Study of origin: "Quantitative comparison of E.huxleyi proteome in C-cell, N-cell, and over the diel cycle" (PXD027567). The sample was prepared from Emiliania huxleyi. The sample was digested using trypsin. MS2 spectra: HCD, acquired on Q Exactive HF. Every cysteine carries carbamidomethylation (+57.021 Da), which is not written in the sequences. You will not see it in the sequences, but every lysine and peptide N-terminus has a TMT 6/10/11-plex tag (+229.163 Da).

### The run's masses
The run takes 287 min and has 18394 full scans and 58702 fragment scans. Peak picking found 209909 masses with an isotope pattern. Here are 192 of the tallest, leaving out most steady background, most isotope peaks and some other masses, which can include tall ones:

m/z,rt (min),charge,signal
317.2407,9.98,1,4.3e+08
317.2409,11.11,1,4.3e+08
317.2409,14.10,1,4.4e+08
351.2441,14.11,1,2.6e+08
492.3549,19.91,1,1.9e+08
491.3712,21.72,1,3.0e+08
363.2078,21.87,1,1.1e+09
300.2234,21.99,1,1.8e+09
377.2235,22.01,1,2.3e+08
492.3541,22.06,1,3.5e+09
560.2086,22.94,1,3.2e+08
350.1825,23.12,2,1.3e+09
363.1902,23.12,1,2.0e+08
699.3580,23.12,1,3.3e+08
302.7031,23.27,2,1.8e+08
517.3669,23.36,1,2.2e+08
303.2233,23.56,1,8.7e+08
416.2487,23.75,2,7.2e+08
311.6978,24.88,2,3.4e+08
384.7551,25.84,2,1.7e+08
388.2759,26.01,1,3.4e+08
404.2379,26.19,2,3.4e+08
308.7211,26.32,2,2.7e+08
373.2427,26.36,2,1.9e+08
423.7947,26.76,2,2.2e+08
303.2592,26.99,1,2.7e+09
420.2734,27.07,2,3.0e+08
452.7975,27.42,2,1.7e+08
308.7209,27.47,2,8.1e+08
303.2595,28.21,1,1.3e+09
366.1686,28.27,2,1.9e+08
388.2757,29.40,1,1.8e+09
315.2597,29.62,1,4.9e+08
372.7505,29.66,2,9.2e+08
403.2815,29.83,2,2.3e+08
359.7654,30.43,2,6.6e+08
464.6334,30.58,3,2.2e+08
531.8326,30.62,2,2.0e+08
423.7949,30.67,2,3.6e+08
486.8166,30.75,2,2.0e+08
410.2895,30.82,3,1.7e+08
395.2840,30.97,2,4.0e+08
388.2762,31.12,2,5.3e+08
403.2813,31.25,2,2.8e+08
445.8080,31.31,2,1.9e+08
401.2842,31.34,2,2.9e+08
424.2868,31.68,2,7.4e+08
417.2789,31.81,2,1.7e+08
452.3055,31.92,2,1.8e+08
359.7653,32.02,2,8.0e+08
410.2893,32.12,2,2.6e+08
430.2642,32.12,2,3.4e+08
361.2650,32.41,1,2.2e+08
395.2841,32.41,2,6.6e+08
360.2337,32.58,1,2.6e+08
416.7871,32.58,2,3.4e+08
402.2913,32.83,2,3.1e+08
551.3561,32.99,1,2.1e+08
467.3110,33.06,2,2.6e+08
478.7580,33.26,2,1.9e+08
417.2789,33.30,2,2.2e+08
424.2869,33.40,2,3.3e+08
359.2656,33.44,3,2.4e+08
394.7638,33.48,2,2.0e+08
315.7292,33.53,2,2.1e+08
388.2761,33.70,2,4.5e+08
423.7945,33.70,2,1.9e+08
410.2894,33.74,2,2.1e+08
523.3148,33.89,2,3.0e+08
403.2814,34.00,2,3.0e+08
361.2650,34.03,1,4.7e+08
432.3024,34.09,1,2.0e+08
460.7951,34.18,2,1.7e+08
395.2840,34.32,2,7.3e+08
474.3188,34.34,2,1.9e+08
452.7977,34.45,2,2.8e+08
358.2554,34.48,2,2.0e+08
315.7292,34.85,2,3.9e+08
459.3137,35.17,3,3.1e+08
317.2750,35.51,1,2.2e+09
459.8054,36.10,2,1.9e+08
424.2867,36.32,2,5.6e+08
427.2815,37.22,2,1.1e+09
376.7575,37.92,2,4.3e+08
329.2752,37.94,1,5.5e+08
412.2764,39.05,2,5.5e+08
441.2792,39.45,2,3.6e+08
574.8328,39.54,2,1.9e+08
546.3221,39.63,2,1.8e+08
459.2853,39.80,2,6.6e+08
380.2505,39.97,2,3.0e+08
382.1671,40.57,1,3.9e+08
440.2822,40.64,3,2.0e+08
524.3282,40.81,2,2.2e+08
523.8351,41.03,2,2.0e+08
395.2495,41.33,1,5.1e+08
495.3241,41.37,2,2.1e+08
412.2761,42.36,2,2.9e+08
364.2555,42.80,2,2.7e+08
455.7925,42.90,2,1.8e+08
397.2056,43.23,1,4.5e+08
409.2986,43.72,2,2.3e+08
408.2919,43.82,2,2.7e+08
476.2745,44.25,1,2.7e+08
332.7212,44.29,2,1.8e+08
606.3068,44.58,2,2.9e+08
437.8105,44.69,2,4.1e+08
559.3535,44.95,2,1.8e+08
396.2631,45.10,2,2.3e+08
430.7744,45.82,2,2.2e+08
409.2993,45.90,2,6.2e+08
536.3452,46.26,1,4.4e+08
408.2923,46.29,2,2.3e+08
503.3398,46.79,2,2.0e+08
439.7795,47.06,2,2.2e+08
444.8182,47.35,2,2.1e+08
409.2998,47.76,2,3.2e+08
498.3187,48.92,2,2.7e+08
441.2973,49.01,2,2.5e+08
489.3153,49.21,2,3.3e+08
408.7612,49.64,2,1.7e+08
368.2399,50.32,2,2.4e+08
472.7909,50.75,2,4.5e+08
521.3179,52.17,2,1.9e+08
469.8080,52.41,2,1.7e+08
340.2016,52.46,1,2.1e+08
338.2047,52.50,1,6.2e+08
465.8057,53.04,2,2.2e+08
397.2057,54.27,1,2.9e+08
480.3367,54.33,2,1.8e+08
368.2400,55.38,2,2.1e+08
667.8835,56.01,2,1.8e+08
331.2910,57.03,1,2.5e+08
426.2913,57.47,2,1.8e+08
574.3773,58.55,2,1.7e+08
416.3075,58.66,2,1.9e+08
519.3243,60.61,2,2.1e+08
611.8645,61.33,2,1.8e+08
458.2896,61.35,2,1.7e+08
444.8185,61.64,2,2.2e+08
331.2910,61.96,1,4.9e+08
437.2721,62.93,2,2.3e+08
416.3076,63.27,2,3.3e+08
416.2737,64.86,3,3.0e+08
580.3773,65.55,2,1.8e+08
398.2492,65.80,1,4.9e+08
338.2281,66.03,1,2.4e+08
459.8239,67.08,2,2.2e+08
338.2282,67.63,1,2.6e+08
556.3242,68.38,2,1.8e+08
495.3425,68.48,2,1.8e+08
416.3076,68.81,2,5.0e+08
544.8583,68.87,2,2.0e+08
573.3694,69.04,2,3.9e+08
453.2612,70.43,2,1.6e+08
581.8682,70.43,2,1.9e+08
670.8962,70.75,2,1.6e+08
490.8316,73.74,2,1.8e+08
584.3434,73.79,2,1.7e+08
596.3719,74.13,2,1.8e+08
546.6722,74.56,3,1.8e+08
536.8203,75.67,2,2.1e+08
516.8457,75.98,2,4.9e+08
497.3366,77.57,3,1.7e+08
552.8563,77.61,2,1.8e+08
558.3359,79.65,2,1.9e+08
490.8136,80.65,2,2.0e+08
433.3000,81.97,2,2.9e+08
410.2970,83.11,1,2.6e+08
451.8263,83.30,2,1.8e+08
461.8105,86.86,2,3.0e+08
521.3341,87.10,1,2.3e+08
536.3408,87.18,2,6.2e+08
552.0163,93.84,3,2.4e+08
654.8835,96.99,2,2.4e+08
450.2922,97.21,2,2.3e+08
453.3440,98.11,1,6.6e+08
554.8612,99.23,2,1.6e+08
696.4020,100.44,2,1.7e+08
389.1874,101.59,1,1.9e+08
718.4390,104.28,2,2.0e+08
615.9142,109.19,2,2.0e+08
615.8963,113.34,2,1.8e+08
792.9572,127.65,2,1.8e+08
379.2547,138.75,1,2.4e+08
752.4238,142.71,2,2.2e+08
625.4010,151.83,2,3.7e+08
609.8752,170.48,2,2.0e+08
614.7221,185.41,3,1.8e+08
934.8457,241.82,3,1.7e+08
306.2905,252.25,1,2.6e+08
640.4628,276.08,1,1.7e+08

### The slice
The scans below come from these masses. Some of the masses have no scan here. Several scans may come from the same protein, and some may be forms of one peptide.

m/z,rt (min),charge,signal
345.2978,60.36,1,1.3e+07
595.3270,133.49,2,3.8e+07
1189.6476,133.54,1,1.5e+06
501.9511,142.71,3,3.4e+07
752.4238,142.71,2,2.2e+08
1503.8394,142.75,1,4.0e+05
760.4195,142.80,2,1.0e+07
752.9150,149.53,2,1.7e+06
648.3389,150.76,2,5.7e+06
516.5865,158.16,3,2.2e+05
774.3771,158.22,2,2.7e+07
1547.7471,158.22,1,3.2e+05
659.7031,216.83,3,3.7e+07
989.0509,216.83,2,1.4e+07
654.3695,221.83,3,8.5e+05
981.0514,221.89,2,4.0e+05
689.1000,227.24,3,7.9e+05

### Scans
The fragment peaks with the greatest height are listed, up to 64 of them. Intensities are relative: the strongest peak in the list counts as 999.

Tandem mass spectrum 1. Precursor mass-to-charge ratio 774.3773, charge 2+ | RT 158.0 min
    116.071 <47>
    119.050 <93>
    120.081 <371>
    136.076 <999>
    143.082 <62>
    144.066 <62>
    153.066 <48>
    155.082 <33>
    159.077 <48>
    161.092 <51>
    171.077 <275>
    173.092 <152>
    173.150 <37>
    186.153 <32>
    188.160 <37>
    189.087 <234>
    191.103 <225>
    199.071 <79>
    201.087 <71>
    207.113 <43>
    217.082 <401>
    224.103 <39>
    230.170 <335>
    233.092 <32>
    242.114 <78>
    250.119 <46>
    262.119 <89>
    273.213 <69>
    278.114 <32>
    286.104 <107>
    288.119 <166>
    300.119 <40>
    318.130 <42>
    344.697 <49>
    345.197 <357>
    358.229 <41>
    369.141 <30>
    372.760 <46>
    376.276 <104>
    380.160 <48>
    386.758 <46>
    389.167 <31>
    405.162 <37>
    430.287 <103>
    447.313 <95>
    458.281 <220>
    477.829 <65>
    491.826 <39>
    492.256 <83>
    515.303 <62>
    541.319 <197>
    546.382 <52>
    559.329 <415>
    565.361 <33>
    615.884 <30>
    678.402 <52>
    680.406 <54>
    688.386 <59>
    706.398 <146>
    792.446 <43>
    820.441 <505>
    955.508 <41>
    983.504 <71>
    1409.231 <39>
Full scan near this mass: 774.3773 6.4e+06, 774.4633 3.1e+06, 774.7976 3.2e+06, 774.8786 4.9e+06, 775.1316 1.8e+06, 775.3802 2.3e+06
Candidate peptides:
- DITFNYASTDTA	firm, 99%
Peak identities: 120.081 immonium F | 136.076 immonium Y | 159.077 int. AS | 161.092 int. ST-28 | 171.077 int. ST-18 | 173.092 y2-18 | 189.087 int. ST | 191.103 y2 | 199.071 int. TD-18 | 217.082 int. TD | 230.170 cleaved tag | 250.119 int. NY-28 | 262.119 int. FN | 278.114 int. NY | 288.119 y3-18 | 300.119 int. TDT-18 | 318.130 int. TDT | 345.197 b1 | 389.167 y4-18 | 405.162 int. STDT | 430.287 a2 | 458.281 b2 | 541.319 b3-18 | 559.329 b3 | 678.402 a4 | 688.386 b4-18 | 706.398 b4 | 792.446 a5 | 820.441 b5 | 955.508 a6 | 983.504 b6

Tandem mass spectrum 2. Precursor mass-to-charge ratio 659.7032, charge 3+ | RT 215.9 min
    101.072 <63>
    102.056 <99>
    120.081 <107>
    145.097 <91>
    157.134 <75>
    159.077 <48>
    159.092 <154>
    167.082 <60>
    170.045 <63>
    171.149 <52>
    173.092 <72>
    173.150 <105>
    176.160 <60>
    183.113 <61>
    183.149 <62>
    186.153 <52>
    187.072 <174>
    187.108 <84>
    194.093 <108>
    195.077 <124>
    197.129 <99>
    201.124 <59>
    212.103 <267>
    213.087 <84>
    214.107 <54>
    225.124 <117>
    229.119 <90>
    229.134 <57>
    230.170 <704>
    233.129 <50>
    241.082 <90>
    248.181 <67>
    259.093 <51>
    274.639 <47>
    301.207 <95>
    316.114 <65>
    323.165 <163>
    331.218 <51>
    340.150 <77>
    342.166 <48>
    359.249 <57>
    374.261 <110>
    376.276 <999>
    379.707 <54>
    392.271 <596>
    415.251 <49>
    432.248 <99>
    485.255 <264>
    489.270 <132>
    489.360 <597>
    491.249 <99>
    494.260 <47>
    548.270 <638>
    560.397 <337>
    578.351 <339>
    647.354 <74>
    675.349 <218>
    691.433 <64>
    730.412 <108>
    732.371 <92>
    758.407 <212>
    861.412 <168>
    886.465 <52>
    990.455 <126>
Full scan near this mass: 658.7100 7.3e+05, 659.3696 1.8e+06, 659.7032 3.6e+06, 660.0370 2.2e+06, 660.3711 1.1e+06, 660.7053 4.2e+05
Candidate peptides:
- TCGPLQTALDLW[Oxidation]K	good, 90%
Peak identities: 101.072 immonium Q | 159.092 immonium W | 230.170 cleaved tag | 331.218 b1 | 359.249 y1-17 | 376.276 y1 | 491.249 b2 | 548.270 b3 | 578.351 y2 | 691.433 y3 | 730.412 a5 | 758.407 b5 | 886.465 b6

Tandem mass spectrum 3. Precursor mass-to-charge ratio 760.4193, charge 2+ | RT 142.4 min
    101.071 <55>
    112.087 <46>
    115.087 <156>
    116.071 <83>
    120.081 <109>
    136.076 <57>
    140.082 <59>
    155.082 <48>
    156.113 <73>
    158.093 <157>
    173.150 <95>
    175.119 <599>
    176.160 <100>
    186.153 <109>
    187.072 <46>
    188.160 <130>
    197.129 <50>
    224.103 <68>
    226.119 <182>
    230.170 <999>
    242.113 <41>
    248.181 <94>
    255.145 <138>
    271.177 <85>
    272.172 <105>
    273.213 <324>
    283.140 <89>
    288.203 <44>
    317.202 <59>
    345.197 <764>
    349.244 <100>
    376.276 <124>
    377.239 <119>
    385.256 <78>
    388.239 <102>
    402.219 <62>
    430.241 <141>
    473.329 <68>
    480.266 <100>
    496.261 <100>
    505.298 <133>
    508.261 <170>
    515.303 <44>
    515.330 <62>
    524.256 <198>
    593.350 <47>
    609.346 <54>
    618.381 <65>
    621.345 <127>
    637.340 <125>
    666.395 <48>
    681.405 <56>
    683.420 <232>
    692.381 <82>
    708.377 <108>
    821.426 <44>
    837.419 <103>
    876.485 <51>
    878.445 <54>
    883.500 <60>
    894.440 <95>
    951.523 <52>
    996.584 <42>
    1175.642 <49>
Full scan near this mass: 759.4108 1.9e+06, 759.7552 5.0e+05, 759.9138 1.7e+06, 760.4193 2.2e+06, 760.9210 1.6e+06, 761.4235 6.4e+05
Candidate peptides: no reliable match

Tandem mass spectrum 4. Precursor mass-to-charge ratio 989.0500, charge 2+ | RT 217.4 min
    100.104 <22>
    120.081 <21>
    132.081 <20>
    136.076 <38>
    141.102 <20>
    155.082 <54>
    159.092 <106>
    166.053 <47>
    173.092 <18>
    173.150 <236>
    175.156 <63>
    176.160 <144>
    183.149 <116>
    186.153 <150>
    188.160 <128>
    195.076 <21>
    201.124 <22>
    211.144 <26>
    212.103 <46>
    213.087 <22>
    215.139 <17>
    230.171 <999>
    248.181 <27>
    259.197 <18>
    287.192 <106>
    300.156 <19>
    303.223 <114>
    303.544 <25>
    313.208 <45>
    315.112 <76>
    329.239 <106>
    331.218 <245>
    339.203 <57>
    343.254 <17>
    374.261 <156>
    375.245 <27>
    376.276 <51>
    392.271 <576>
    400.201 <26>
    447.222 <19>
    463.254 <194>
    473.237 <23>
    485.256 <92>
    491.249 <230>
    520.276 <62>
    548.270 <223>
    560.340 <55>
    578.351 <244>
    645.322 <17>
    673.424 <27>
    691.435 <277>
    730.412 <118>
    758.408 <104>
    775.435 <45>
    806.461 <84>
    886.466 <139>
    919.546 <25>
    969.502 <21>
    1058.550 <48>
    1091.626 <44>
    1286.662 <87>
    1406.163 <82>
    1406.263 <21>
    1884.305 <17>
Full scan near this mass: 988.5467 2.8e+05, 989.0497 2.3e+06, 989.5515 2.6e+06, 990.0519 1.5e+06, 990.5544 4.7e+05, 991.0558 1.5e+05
The same neutral mass as scan 2, in a different charge state. Shared peaks include that scan's b1, b2, b3, b5, b6, y1, y2 and y3.
Candidate peptides:
- TCGPLQTALDLW[Oxidation]K	good, 90%
Peak identities: 159.092 immonium W | 230.171 cleaved tag | 300.156 int. ALD | 303.223 a1 | 315.112 int. CGP | 331.218 b1 | 339.203 int. PLQ | 376.276 y1 | 463.254 a2 | 473.237 b2-18 | 491.249 b2 | 520.276 a3 | 548.270 b3 | 560.340 y2-18 | 578.351 y2 | 645.322 b4 | 673.424 y3-18 | 691.435 y3 | 730.412 a5 | 758.408 b5 | 806.461 y4 | 886.466 b6 | 919.546 y5 | 969.502 b7-18 | 1058.550 b8 | 1091.626 y7 | 1286.662 b10

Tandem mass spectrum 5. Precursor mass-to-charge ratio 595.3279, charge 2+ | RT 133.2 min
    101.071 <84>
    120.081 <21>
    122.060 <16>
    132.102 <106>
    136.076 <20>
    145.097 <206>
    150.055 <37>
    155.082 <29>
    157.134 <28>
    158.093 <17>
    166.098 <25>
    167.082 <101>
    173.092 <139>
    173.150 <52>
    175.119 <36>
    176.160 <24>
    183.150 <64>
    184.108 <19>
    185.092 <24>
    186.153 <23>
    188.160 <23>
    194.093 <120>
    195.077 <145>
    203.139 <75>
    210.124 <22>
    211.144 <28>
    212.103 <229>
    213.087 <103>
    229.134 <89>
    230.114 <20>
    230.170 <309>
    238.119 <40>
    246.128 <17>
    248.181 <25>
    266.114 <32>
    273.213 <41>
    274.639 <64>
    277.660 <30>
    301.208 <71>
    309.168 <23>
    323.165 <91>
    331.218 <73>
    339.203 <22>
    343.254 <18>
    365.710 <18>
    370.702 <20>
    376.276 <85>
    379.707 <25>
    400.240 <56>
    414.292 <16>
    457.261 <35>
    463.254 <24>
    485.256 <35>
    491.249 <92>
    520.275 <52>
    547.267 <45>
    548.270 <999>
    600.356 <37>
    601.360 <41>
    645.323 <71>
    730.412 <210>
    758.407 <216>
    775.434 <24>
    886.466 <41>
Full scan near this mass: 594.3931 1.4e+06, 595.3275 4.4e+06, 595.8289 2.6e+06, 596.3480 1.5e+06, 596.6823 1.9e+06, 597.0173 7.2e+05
Relative to scan 4, the neutral mass is about 787.44 Da lighter. Shared peaks include that scan's b1, b2, b3, b4, b5 and b6. Moved by the same mass: scan 4's y5 to 132.102 (y1 here).
Candidate peptides:
- TCGPLQTAL	firm, 99%
Peak identities: 101.071 immonium Q | 132.102 y1 | 203.139 y2 | 230.170 cleaved tag | 331.218 b1 | 339.203 int. PLQ | 463.254 a2 | 491.249 b2 | 520.275 a3 | 548.270 b3 | 645.323 b4 | 730.412 a5 | 758.407 b5 | 886.466 b6

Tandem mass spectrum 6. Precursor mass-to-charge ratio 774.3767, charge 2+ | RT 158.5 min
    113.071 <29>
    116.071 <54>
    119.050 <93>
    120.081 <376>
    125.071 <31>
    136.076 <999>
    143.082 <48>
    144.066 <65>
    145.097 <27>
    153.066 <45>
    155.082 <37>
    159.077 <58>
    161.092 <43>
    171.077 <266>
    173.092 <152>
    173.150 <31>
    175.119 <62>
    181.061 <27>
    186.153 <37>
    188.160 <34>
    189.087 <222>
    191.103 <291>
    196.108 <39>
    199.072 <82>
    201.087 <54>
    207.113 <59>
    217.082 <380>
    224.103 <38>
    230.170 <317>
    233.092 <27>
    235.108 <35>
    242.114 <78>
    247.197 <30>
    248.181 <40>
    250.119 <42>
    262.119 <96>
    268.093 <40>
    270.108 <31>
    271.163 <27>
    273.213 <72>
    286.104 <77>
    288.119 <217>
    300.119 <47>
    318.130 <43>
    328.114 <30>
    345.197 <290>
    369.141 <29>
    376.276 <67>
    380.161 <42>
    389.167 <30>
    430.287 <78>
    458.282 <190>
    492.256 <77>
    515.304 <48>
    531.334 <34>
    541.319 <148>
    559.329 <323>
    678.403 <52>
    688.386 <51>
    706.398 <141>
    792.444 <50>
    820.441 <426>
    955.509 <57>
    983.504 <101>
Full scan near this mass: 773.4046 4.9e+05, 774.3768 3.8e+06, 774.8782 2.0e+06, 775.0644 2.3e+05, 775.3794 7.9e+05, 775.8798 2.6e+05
The same precursor as scan 1. The peaks in common include that scan's b1, b2, b3, b4, b5, b6 and y2.
Candidate peptides:
- DITFNYASTDTA	firm, 99%
Peak identities: 120.081 immonium F | 136.076 immonium Y | 159.077 int. AS | 161.092 int. ST-28 | 171.077 int. ST-18 | 173.092 y2-18 | 189.087 int. ST | 191.103 y2 | 199.072 int. TD-18 | 207.113 int. YA-28 | 217.082 int. TD | 230.170 cleaved tag | 235.108 int. YA | 262.119 int. FN | 288.119 y3-18 | 300.119 int. TDT-18 | 318.130 int. TDT | 345.197 b1 | 389.167 y4-18 | 430.287 a2 | 458.282 b2 | 531.334 a3 | 541.319 b3-18 | 559.329 b3 | 678.403 a4 | 688.386 b4-18 | 706.398 b4 | 792.444 a5 | 820.441 b5 | 955.509 a6 | 983.504 b6

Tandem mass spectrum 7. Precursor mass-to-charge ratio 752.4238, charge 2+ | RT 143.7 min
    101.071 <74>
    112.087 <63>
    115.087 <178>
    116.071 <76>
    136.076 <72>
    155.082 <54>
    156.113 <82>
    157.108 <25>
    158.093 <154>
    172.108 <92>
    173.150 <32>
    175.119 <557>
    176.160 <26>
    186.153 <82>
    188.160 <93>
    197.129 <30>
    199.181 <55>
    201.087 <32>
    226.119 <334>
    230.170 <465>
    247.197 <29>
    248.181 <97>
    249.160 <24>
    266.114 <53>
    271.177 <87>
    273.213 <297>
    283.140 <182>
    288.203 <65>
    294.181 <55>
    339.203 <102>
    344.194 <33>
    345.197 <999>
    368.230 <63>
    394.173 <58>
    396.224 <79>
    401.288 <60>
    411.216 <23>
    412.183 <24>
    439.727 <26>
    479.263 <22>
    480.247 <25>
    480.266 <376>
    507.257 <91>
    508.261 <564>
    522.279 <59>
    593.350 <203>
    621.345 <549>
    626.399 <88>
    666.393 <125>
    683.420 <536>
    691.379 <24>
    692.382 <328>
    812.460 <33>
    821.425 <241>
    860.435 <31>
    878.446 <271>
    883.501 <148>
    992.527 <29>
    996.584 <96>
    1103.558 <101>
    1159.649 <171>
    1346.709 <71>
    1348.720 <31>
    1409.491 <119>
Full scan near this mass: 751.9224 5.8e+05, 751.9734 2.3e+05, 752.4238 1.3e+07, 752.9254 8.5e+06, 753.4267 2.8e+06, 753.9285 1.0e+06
Candidate peptides:
- DYIAEGPQILR	firm, 99%
Peak identities: 101.071 immonium Q | 112.087 immonium R-17 | 136.076 immonium Y | 155.082 int. GP | 157.108 y1-18 | 158.093 y1-17 | 175.119 y1 | 201.087 int. AE | 226.119 int. PQ | 230.170 cleaved tag | 271.177 y2-17 | 283.140 int. GPQ | 288.203 y2 | 339.203 int. PQI | 345.197 b1 | 396.224 int. GPQI | 401.288 y3 | 412.183 int. EGPQ | 480.266 a2 | 508.261 b2 | 593.350 a3 | 621.345 b3 | 626.399 y5 | 666.393 y6-17 | 683.420 y6 | 692.382 b4 | 812.460 y7 | 821.425 b5 | 860.435 b6-18 | 878.446 b6 | 883.501 y8 | 996.584 y9 | 1103.558 b8 | 1159.649 y10

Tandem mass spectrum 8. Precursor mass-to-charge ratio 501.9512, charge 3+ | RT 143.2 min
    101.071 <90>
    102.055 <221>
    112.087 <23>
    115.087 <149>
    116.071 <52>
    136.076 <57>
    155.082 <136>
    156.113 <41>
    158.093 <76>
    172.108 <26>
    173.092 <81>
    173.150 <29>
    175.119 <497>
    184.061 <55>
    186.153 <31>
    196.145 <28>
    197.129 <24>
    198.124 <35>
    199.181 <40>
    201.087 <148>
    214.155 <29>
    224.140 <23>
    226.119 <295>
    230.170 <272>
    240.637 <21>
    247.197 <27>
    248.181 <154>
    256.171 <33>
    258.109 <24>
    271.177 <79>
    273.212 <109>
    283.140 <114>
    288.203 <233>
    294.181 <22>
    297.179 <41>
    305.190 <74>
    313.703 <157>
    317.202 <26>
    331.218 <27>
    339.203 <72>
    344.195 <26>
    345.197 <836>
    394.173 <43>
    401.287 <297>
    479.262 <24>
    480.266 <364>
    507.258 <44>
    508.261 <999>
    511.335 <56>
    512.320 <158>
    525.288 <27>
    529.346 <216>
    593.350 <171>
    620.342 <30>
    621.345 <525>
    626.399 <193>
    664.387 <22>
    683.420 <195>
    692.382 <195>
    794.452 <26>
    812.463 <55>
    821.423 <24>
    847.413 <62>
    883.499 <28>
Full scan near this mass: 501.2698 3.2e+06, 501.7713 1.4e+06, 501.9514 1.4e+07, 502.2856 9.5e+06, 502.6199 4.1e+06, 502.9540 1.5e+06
The same neutral mass as scan 7, in a different charge state. Shared peaks include scan 7's b5, y1, y2, y3, y5, y6, y7 and y8.
Candidate peptides:
- DYIAEGPQILR	firm, 99%
Peak identities: 101.071 immonium Q | 102.055 immonium E | 112.087 immonium R-17 | 136.076 immonium Y | 155.082 int. GP | 158.093 y1-17 | 173.092 int. AE-28 | 175.119 y1 | 198.124 int. PQ-28 | 201.087 int. AE | 226.119 int. PQ | 230.170 cleaved tag | 258.109 int. AEG | 271.177 y2-17 | 283.140 int. GPQ | 288.203 y2 | 305.190 y5-17^2+ | 313.703 y5^2+ | 317.202 a1 | 339.203 int. PQI | 345.197 b1 | 401.287 y3 | 480.266 a2 | 508.261 b2 | 511.335 y4-18 | 512.320 y4-17 | 529.346 y4 | 593.350 a3 | 621.345 b3 | 626.399 y5 | 664.387 a4 | 683.420 y6 | 692.382 b4 | 794.452 y7-18 | 812.463 y7 | 821.423 b5 | 883.499 y8

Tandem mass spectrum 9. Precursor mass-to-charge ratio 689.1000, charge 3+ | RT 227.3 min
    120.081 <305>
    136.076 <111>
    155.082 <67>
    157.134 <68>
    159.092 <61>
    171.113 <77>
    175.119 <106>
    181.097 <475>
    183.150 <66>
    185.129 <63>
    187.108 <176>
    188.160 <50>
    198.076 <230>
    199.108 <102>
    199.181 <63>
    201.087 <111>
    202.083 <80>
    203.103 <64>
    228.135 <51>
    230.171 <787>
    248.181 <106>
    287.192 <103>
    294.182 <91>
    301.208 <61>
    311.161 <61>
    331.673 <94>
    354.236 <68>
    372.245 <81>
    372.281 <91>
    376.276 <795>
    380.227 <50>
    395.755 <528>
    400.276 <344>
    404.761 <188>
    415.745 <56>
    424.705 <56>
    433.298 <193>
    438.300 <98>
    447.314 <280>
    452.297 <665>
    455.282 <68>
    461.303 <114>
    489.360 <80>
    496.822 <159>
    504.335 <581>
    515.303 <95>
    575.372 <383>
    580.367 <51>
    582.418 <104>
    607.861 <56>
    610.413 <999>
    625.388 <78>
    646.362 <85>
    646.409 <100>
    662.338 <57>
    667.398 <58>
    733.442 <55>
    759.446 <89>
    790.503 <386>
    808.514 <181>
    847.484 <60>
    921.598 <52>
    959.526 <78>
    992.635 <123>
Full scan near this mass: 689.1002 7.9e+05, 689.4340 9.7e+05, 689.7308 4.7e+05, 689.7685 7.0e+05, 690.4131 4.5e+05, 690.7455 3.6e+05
Candidate peptides:
- GLPLPTLALINSAAGAK	firm, 99%
Peak identities: 157.134 int. LA-28 | 171.113 int. PT-28 | 181.097 int. PT-18 | 185.129 int. LA | 199.108 int. PT | 202.083 int. NS | 228.135 int. IN | 230.171 cleaved tag | 287.192 b1 | 372.281 a2 | 376.276 y1 | 400.276 b2 | 447.314 y2 | 504.335 y3 | 575.372 y4 | 582.418 a4 | 610.413 b4 | 646.409 y5 | 733.442 y6 | 790.503 b6-18 | 808.514 b6 | 847.484 y7 | 921.598 b7 | 992.635 b8

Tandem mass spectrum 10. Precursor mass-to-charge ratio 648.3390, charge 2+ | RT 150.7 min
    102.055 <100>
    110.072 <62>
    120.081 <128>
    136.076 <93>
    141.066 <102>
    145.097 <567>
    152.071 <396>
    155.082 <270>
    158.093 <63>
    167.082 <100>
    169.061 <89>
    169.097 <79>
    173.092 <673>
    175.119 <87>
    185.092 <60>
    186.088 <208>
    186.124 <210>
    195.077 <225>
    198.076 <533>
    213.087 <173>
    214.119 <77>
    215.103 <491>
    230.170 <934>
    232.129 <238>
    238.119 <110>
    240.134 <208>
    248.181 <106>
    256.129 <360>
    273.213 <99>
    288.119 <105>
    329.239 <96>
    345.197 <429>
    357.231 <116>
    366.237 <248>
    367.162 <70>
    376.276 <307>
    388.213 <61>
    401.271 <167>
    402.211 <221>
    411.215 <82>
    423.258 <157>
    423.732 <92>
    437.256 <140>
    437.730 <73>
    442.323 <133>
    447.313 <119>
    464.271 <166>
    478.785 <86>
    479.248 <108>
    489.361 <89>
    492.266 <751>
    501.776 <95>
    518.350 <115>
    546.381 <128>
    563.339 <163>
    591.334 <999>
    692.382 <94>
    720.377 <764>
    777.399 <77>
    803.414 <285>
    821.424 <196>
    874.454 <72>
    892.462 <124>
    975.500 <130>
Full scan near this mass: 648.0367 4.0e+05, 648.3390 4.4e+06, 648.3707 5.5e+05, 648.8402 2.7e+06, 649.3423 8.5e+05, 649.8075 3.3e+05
Candidate peptides:
- DFVETATANV	firm, 99%
Peak identities: 102.055 immonium E | 120.081 immonium F | 214.119 y2-18 | 215.103 y2-17 | 230.170 cleaved tag | 232.129 y2 | 345.197 b1 | 464.271 a2 | 492.266 b2 | 563.339 a3 | 591.334 b3 | 692.382 a4 | 720.377 b4 | 803.414 b5-18 | 821.424 b5 | 874.454 b6-18 | 892.462 b6 | 975.500 b7-18

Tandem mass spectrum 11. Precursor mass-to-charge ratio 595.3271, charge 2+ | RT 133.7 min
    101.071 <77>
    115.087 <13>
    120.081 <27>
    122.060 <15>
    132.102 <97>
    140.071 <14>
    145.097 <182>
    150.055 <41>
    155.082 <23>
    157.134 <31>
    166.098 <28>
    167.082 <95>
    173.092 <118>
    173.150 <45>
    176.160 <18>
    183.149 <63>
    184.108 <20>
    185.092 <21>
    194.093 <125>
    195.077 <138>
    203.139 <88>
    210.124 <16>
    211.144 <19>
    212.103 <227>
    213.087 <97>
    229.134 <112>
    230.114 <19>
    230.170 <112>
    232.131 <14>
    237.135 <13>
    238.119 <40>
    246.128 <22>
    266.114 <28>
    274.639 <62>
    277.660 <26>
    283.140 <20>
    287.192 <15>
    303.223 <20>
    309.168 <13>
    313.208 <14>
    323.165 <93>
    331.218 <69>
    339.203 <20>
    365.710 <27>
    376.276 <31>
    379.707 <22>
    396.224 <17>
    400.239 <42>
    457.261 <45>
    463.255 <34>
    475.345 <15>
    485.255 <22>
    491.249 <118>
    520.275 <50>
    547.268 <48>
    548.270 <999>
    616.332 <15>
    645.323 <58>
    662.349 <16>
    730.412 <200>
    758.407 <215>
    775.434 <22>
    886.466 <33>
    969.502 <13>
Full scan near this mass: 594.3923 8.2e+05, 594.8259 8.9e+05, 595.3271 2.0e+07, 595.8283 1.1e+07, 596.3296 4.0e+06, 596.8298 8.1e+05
Same precursor as scan 5. The peaks in common include that scan's b1, b2, b3, b4, b5, b6, y1 and y2.
Candidate peptides:
- TCGPLQTAL	firm, 99%
Peak identities: 101.071 immonium Q | 132.102 y1 | 145.097 int. TA-28 | 155.082 int. GP | 173.092 int. TA | 183.149 int. PL-28 | 203.139 y2 | 211.144 int. PL | 212.103 int. QT-18 | 230.114 int. QT | 230.170 cleaved tag | 303.223 a1 | 331.218 b1 | 339.203 int. PLQ | 396.224 int. GPLQ | 463.255 a2 | 491.249 b2 | 520.275 a3 | 548.270 b3 | 645.323 b4 | 730.412 a5 | 758.407 b5 | 886.466 b6 | 969.502 b7-18

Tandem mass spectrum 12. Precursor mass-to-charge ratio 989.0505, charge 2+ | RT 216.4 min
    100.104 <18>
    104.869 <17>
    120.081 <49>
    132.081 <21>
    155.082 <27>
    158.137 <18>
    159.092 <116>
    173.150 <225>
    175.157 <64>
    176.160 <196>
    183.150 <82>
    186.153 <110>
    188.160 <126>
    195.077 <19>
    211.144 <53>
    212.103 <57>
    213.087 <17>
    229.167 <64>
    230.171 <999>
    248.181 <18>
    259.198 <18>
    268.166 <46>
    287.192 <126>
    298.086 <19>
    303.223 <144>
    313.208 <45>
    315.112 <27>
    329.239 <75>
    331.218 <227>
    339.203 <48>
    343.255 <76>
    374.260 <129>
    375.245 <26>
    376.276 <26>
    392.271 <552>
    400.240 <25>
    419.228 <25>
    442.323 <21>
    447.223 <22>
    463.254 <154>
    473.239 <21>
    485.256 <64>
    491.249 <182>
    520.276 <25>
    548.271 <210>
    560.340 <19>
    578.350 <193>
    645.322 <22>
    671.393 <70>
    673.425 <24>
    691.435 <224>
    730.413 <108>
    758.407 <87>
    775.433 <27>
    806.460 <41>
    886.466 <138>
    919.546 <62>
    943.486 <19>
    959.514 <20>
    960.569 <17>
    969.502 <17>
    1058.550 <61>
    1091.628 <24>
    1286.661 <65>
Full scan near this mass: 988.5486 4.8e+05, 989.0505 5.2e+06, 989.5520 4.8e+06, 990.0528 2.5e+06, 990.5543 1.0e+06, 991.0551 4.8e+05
Same precursor as scan 4. Recurring here: scan 4's b8, b10, y1, y2, y3, y4, y5 and y7.
Candidate peptides:
- TCGPLQTALDLW[Oxidation]K	good, 90%
Peak identities: 159.092 immonium W | 230.171 cleaved tag | 268.166 int. GPL | 303.223 a1 | 315.112 int. CGP | 331.218 b1 | 339.203 int. PLQ | 376.276 y1 | 463.254 a2 | 473.239 b2-18 | 491.249 b2 | 520.276 a3 | 548.271 b3 | 560.340 y2-18 | 578.350 y2 | 645.322 b4 | 673.425 y3-18 | 691.435 y3 | 730.413 a5 | 758.407 b5 | 806.460 y4 | 886.466 b6 | 919.546 y5 | 969.502 b7-18 | 1058.550 b8 | 1091.628 y7 | 1286.661 b10

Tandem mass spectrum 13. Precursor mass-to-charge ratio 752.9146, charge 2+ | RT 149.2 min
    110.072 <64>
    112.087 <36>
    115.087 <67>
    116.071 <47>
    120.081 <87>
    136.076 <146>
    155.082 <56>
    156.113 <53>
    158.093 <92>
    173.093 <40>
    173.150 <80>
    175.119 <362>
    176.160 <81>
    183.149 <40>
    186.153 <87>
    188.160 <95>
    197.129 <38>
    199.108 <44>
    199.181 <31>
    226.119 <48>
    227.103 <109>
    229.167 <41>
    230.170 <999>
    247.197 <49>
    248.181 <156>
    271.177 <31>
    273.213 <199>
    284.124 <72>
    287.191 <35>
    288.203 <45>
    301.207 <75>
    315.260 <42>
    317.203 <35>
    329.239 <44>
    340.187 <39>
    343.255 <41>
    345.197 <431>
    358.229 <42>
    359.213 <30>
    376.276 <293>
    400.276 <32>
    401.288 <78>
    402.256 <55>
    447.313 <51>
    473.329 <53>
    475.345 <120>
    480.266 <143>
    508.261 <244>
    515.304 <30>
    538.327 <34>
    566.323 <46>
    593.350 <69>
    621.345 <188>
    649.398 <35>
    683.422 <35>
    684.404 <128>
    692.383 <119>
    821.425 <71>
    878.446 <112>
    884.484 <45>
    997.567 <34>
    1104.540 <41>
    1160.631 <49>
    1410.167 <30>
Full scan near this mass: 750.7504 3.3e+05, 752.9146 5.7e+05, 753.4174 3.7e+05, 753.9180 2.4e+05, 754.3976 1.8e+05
Compared with scan 7, this peptide measures about 0.98 Da heavier. Shared peaks include that scan's b2, b3, b4, b5, b6, y1, y2 and y3. Shifted by that mass: that scan's b8 to 1104.540, y6 to 684.404, y8 to 884.484, y9 to 997.567, y10 to 1160.631.
Candidate peptides:
- DYIAEGPQ[Deamidated]ILR	firm, 98%
Peak identities: 112.087 immonium R-17 | 136.076 immonium Y | 158.093 y1-17 | 175.119 y1 | 230.170 cleaved tag | 271.177 y2-17 | 284.124 int. EGP | 288.203 y2 | 317.203 a1 | 340.187 int. PQ[Deamidated]I | 345.197 b1 | 401.288 y3 | 480.266 a2 | 508.261 b2 | 593.350 a3 | 621.345 b3 | 684.404 y6 | 692.383 b4 | 821.425 b5 | 878.446 b6 | 884.484 y8 | 997.567 y9 | 1104.540 b8 | 1160.631 y10

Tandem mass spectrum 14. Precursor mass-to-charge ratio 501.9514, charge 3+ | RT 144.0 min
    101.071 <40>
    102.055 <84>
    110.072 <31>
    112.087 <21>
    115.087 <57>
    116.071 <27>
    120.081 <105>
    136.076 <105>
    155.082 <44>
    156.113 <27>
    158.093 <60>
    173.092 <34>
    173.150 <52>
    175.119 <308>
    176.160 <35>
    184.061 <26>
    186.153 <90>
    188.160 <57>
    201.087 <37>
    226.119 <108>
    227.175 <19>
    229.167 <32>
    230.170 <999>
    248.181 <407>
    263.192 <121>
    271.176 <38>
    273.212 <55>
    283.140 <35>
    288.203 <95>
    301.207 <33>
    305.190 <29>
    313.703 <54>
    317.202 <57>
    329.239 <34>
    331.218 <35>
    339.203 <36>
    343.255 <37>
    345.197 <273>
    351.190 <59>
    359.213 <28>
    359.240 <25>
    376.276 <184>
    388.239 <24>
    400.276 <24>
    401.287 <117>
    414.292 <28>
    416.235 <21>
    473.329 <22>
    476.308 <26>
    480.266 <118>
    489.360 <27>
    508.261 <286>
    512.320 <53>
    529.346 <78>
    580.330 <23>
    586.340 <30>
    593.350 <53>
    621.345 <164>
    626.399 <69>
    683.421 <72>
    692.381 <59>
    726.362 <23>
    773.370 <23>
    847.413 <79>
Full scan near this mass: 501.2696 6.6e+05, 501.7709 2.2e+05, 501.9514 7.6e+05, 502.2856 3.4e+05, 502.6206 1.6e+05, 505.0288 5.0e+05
The same precursor as scan 8. Recurring here: scan 8's b4, y1, y2, y3, y4, y5, y5^2+ and y6.
Candidate peptides:
- DYIAEGPQILR	firm, 99%
Peak identities: 101.071 immonium Q | 102.055 immonium E | 112.087 immonium R-17 | 136.076 immonium Y | 158.093 y1-17 | 175.119 y1 | 230.170 cleaved tag | 271.176 y2-17 | 283.140 int. GPQ | 288.203 y2 | 305.190 y5-17^2+ | 313.703 y5^2+ | 317.202 a1 | 339.203 int. PQI | 345.197 b1 | 401.287 y3 | 480.266 a2 | 508.261 b2 | 512.320 y4-17 | 529.346 y4 | 580.330 y10^2+ | 593.350 a3 | 621.345 b3 | 626.399 y5 | 683.421 y6 | 692.381 b4

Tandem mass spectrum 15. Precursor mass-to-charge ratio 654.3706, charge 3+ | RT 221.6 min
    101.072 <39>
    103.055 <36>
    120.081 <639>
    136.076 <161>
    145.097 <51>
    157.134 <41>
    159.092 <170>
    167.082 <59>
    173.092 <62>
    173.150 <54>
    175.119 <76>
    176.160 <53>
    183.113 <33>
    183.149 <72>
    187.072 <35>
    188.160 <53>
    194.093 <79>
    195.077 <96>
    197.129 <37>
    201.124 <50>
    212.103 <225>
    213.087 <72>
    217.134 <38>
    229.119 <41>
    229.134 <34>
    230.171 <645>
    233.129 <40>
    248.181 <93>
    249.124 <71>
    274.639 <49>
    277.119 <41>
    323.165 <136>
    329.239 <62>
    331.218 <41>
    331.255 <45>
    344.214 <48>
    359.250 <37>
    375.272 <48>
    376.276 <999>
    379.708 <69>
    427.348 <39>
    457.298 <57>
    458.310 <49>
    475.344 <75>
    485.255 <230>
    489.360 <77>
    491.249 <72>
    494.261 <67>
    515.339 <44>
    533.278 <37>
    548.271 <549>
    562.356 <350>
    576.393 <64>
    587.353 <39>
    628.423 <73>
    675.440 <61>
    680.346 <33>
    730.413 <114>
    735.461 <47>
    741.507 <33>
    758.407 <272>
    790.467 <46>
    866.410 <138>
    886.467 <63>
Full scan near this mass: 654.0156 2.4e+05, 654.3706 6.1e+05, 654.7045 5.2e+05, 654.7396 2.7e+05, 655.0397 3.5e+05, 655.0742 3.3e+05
Compared with scan 4, the neutral mass is about 16.00 Da lighter. Shared peaks include scan 4's b1, b2, b3, b5, b6 and y1. Moved by the same mass: that scan's y2 to 562.356, y3 to 675.440, y4 to 790.467.
Candidate peptides:
- TCGPLQTALDLWK	firm, 99%
Peak identities: 101.072 immonium Q | 159.092 immonium W | 230.171 cleaved tag | 331.218 b1 | 359.250 y1-17 | 376.276 y1 | 491.249 b2 | 548.271 b3 | 562.356 y2 | 675.440 y3 | 730.413 a5 | 758.407 b5 | 790.467 y4 | 886.467 b6
Apparently also in the isolation window: SESFADLFEESLK (3+, m/z 654.02): 489.360 y2 | 533.278 b3 | 576.393 y3 | 680.346 b4 | 866.410 b6

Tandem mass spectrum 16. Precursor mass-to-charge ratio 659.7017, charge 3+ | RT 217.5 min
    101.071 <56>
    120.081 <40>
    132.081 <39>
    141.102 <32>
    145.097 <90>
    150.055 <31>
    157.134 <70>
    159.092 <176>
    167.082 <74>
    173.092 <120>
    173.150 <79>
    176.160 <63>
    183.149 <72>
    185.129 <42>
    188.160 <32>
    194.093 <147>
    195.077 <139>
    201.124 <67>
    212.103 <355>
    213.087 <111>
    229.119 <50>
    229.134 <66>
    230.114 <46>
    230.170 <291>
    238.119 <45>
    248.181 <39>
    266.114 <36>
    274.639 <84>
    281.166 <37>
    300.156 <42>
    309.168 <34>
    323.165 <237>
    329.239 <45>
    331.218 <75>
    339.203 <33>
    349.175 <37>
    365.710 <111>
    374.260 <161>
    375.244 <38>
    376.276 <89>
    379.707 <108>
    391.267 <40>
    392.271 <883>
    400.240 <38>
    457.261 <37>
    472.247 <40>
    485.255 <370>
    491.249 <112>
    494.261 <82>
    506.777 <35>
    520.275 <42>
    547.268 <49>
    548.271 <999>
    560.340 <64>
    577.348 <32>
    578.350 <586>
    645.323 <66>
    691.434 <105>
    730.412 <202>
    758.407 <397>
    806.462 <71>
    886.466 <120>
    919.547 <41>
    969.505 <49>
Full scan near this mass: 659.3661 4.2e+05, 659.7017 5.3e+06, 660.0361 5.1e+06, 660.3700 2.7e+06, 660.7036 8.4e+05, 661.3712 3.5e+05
The same neutral mass as scan 4, at another charge and at about the same time. Recurring here: that scan's b4, b5, b6, y1, y2, y3, y4 and y5.
Candidate peptides:
- TCGPLQTALDLW[Oxidation]K	good, 90%
Peak identities: 101.071 immonium Q | 159.092 immonium W | 230.170 cleaved tag | 281.166 y2-17^2+ | 300.156 int. ALD | 331.218 b1 | 339.203 int. PLQ | 376.276 y1 | 491.249 b2 | 520.275 a3 | 548.271 b3 | 560.340 y2-18 | 578.350 y2 | 645.323 b4 | 691.434 y3 | 730.412 a5 | 758.407 b5 | 806.462 y4 | 886.466 b6 | 919.547 y5 | 969.505 b7-18

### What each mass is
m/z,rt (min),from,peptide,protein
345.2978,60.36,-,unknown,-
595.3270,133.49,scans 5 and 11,TCGPLQTAL,rbcL
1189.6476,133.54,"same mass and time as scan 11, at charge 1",TCGPLQTAL,rbcL
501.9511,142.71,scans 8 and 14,DYIAEGPQILR,rbcL
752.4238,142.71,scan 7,DYIAEGPQILR,rbcL
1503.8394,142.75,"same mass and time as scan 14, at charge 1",DYIAEGPQILR,rbcL
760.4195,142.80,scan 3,unknown,-
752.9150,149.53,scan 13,DYIAEGPQ[Deamidated]ILR,rbcL
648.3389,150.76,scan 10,DFVETATANV,rbcL
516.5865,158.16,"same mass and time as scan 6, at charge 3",DITFNYASTDTA,rbcL
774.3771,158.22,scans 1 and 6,DITFNYASTDTA,rbcL
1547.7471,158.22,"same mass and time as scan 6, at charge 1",DITFNYASTDTA,rbcL
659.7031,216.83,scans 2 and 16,TCGPLQTALDLW[Oxidation]K,rbcL
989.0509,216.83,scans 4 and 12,TCGPLQTALDLW[Oxidation]K,rbcL
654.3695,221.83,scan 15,TCGPLQTALDLWK,rbcL
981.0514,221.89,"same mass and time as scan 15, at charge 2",TCGPLQTALDLWK,rbcL
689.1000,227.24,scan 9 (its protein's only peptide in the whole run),GLPLPTLALINSAAGAK,Diacylglycerol kinase (R1DXI3) (rests on one peptide)

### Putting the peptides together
- Scans 1, 2, 4, 5, 6, 7, 8, 10, 11, 12, 13, 14, 15 and 16: 5 peptides of Ribulose bisphosphate carboxylase large chain (rbcL, Q4G3F4). These scans cover residues 439-449 and 454-488 of its 488 residues.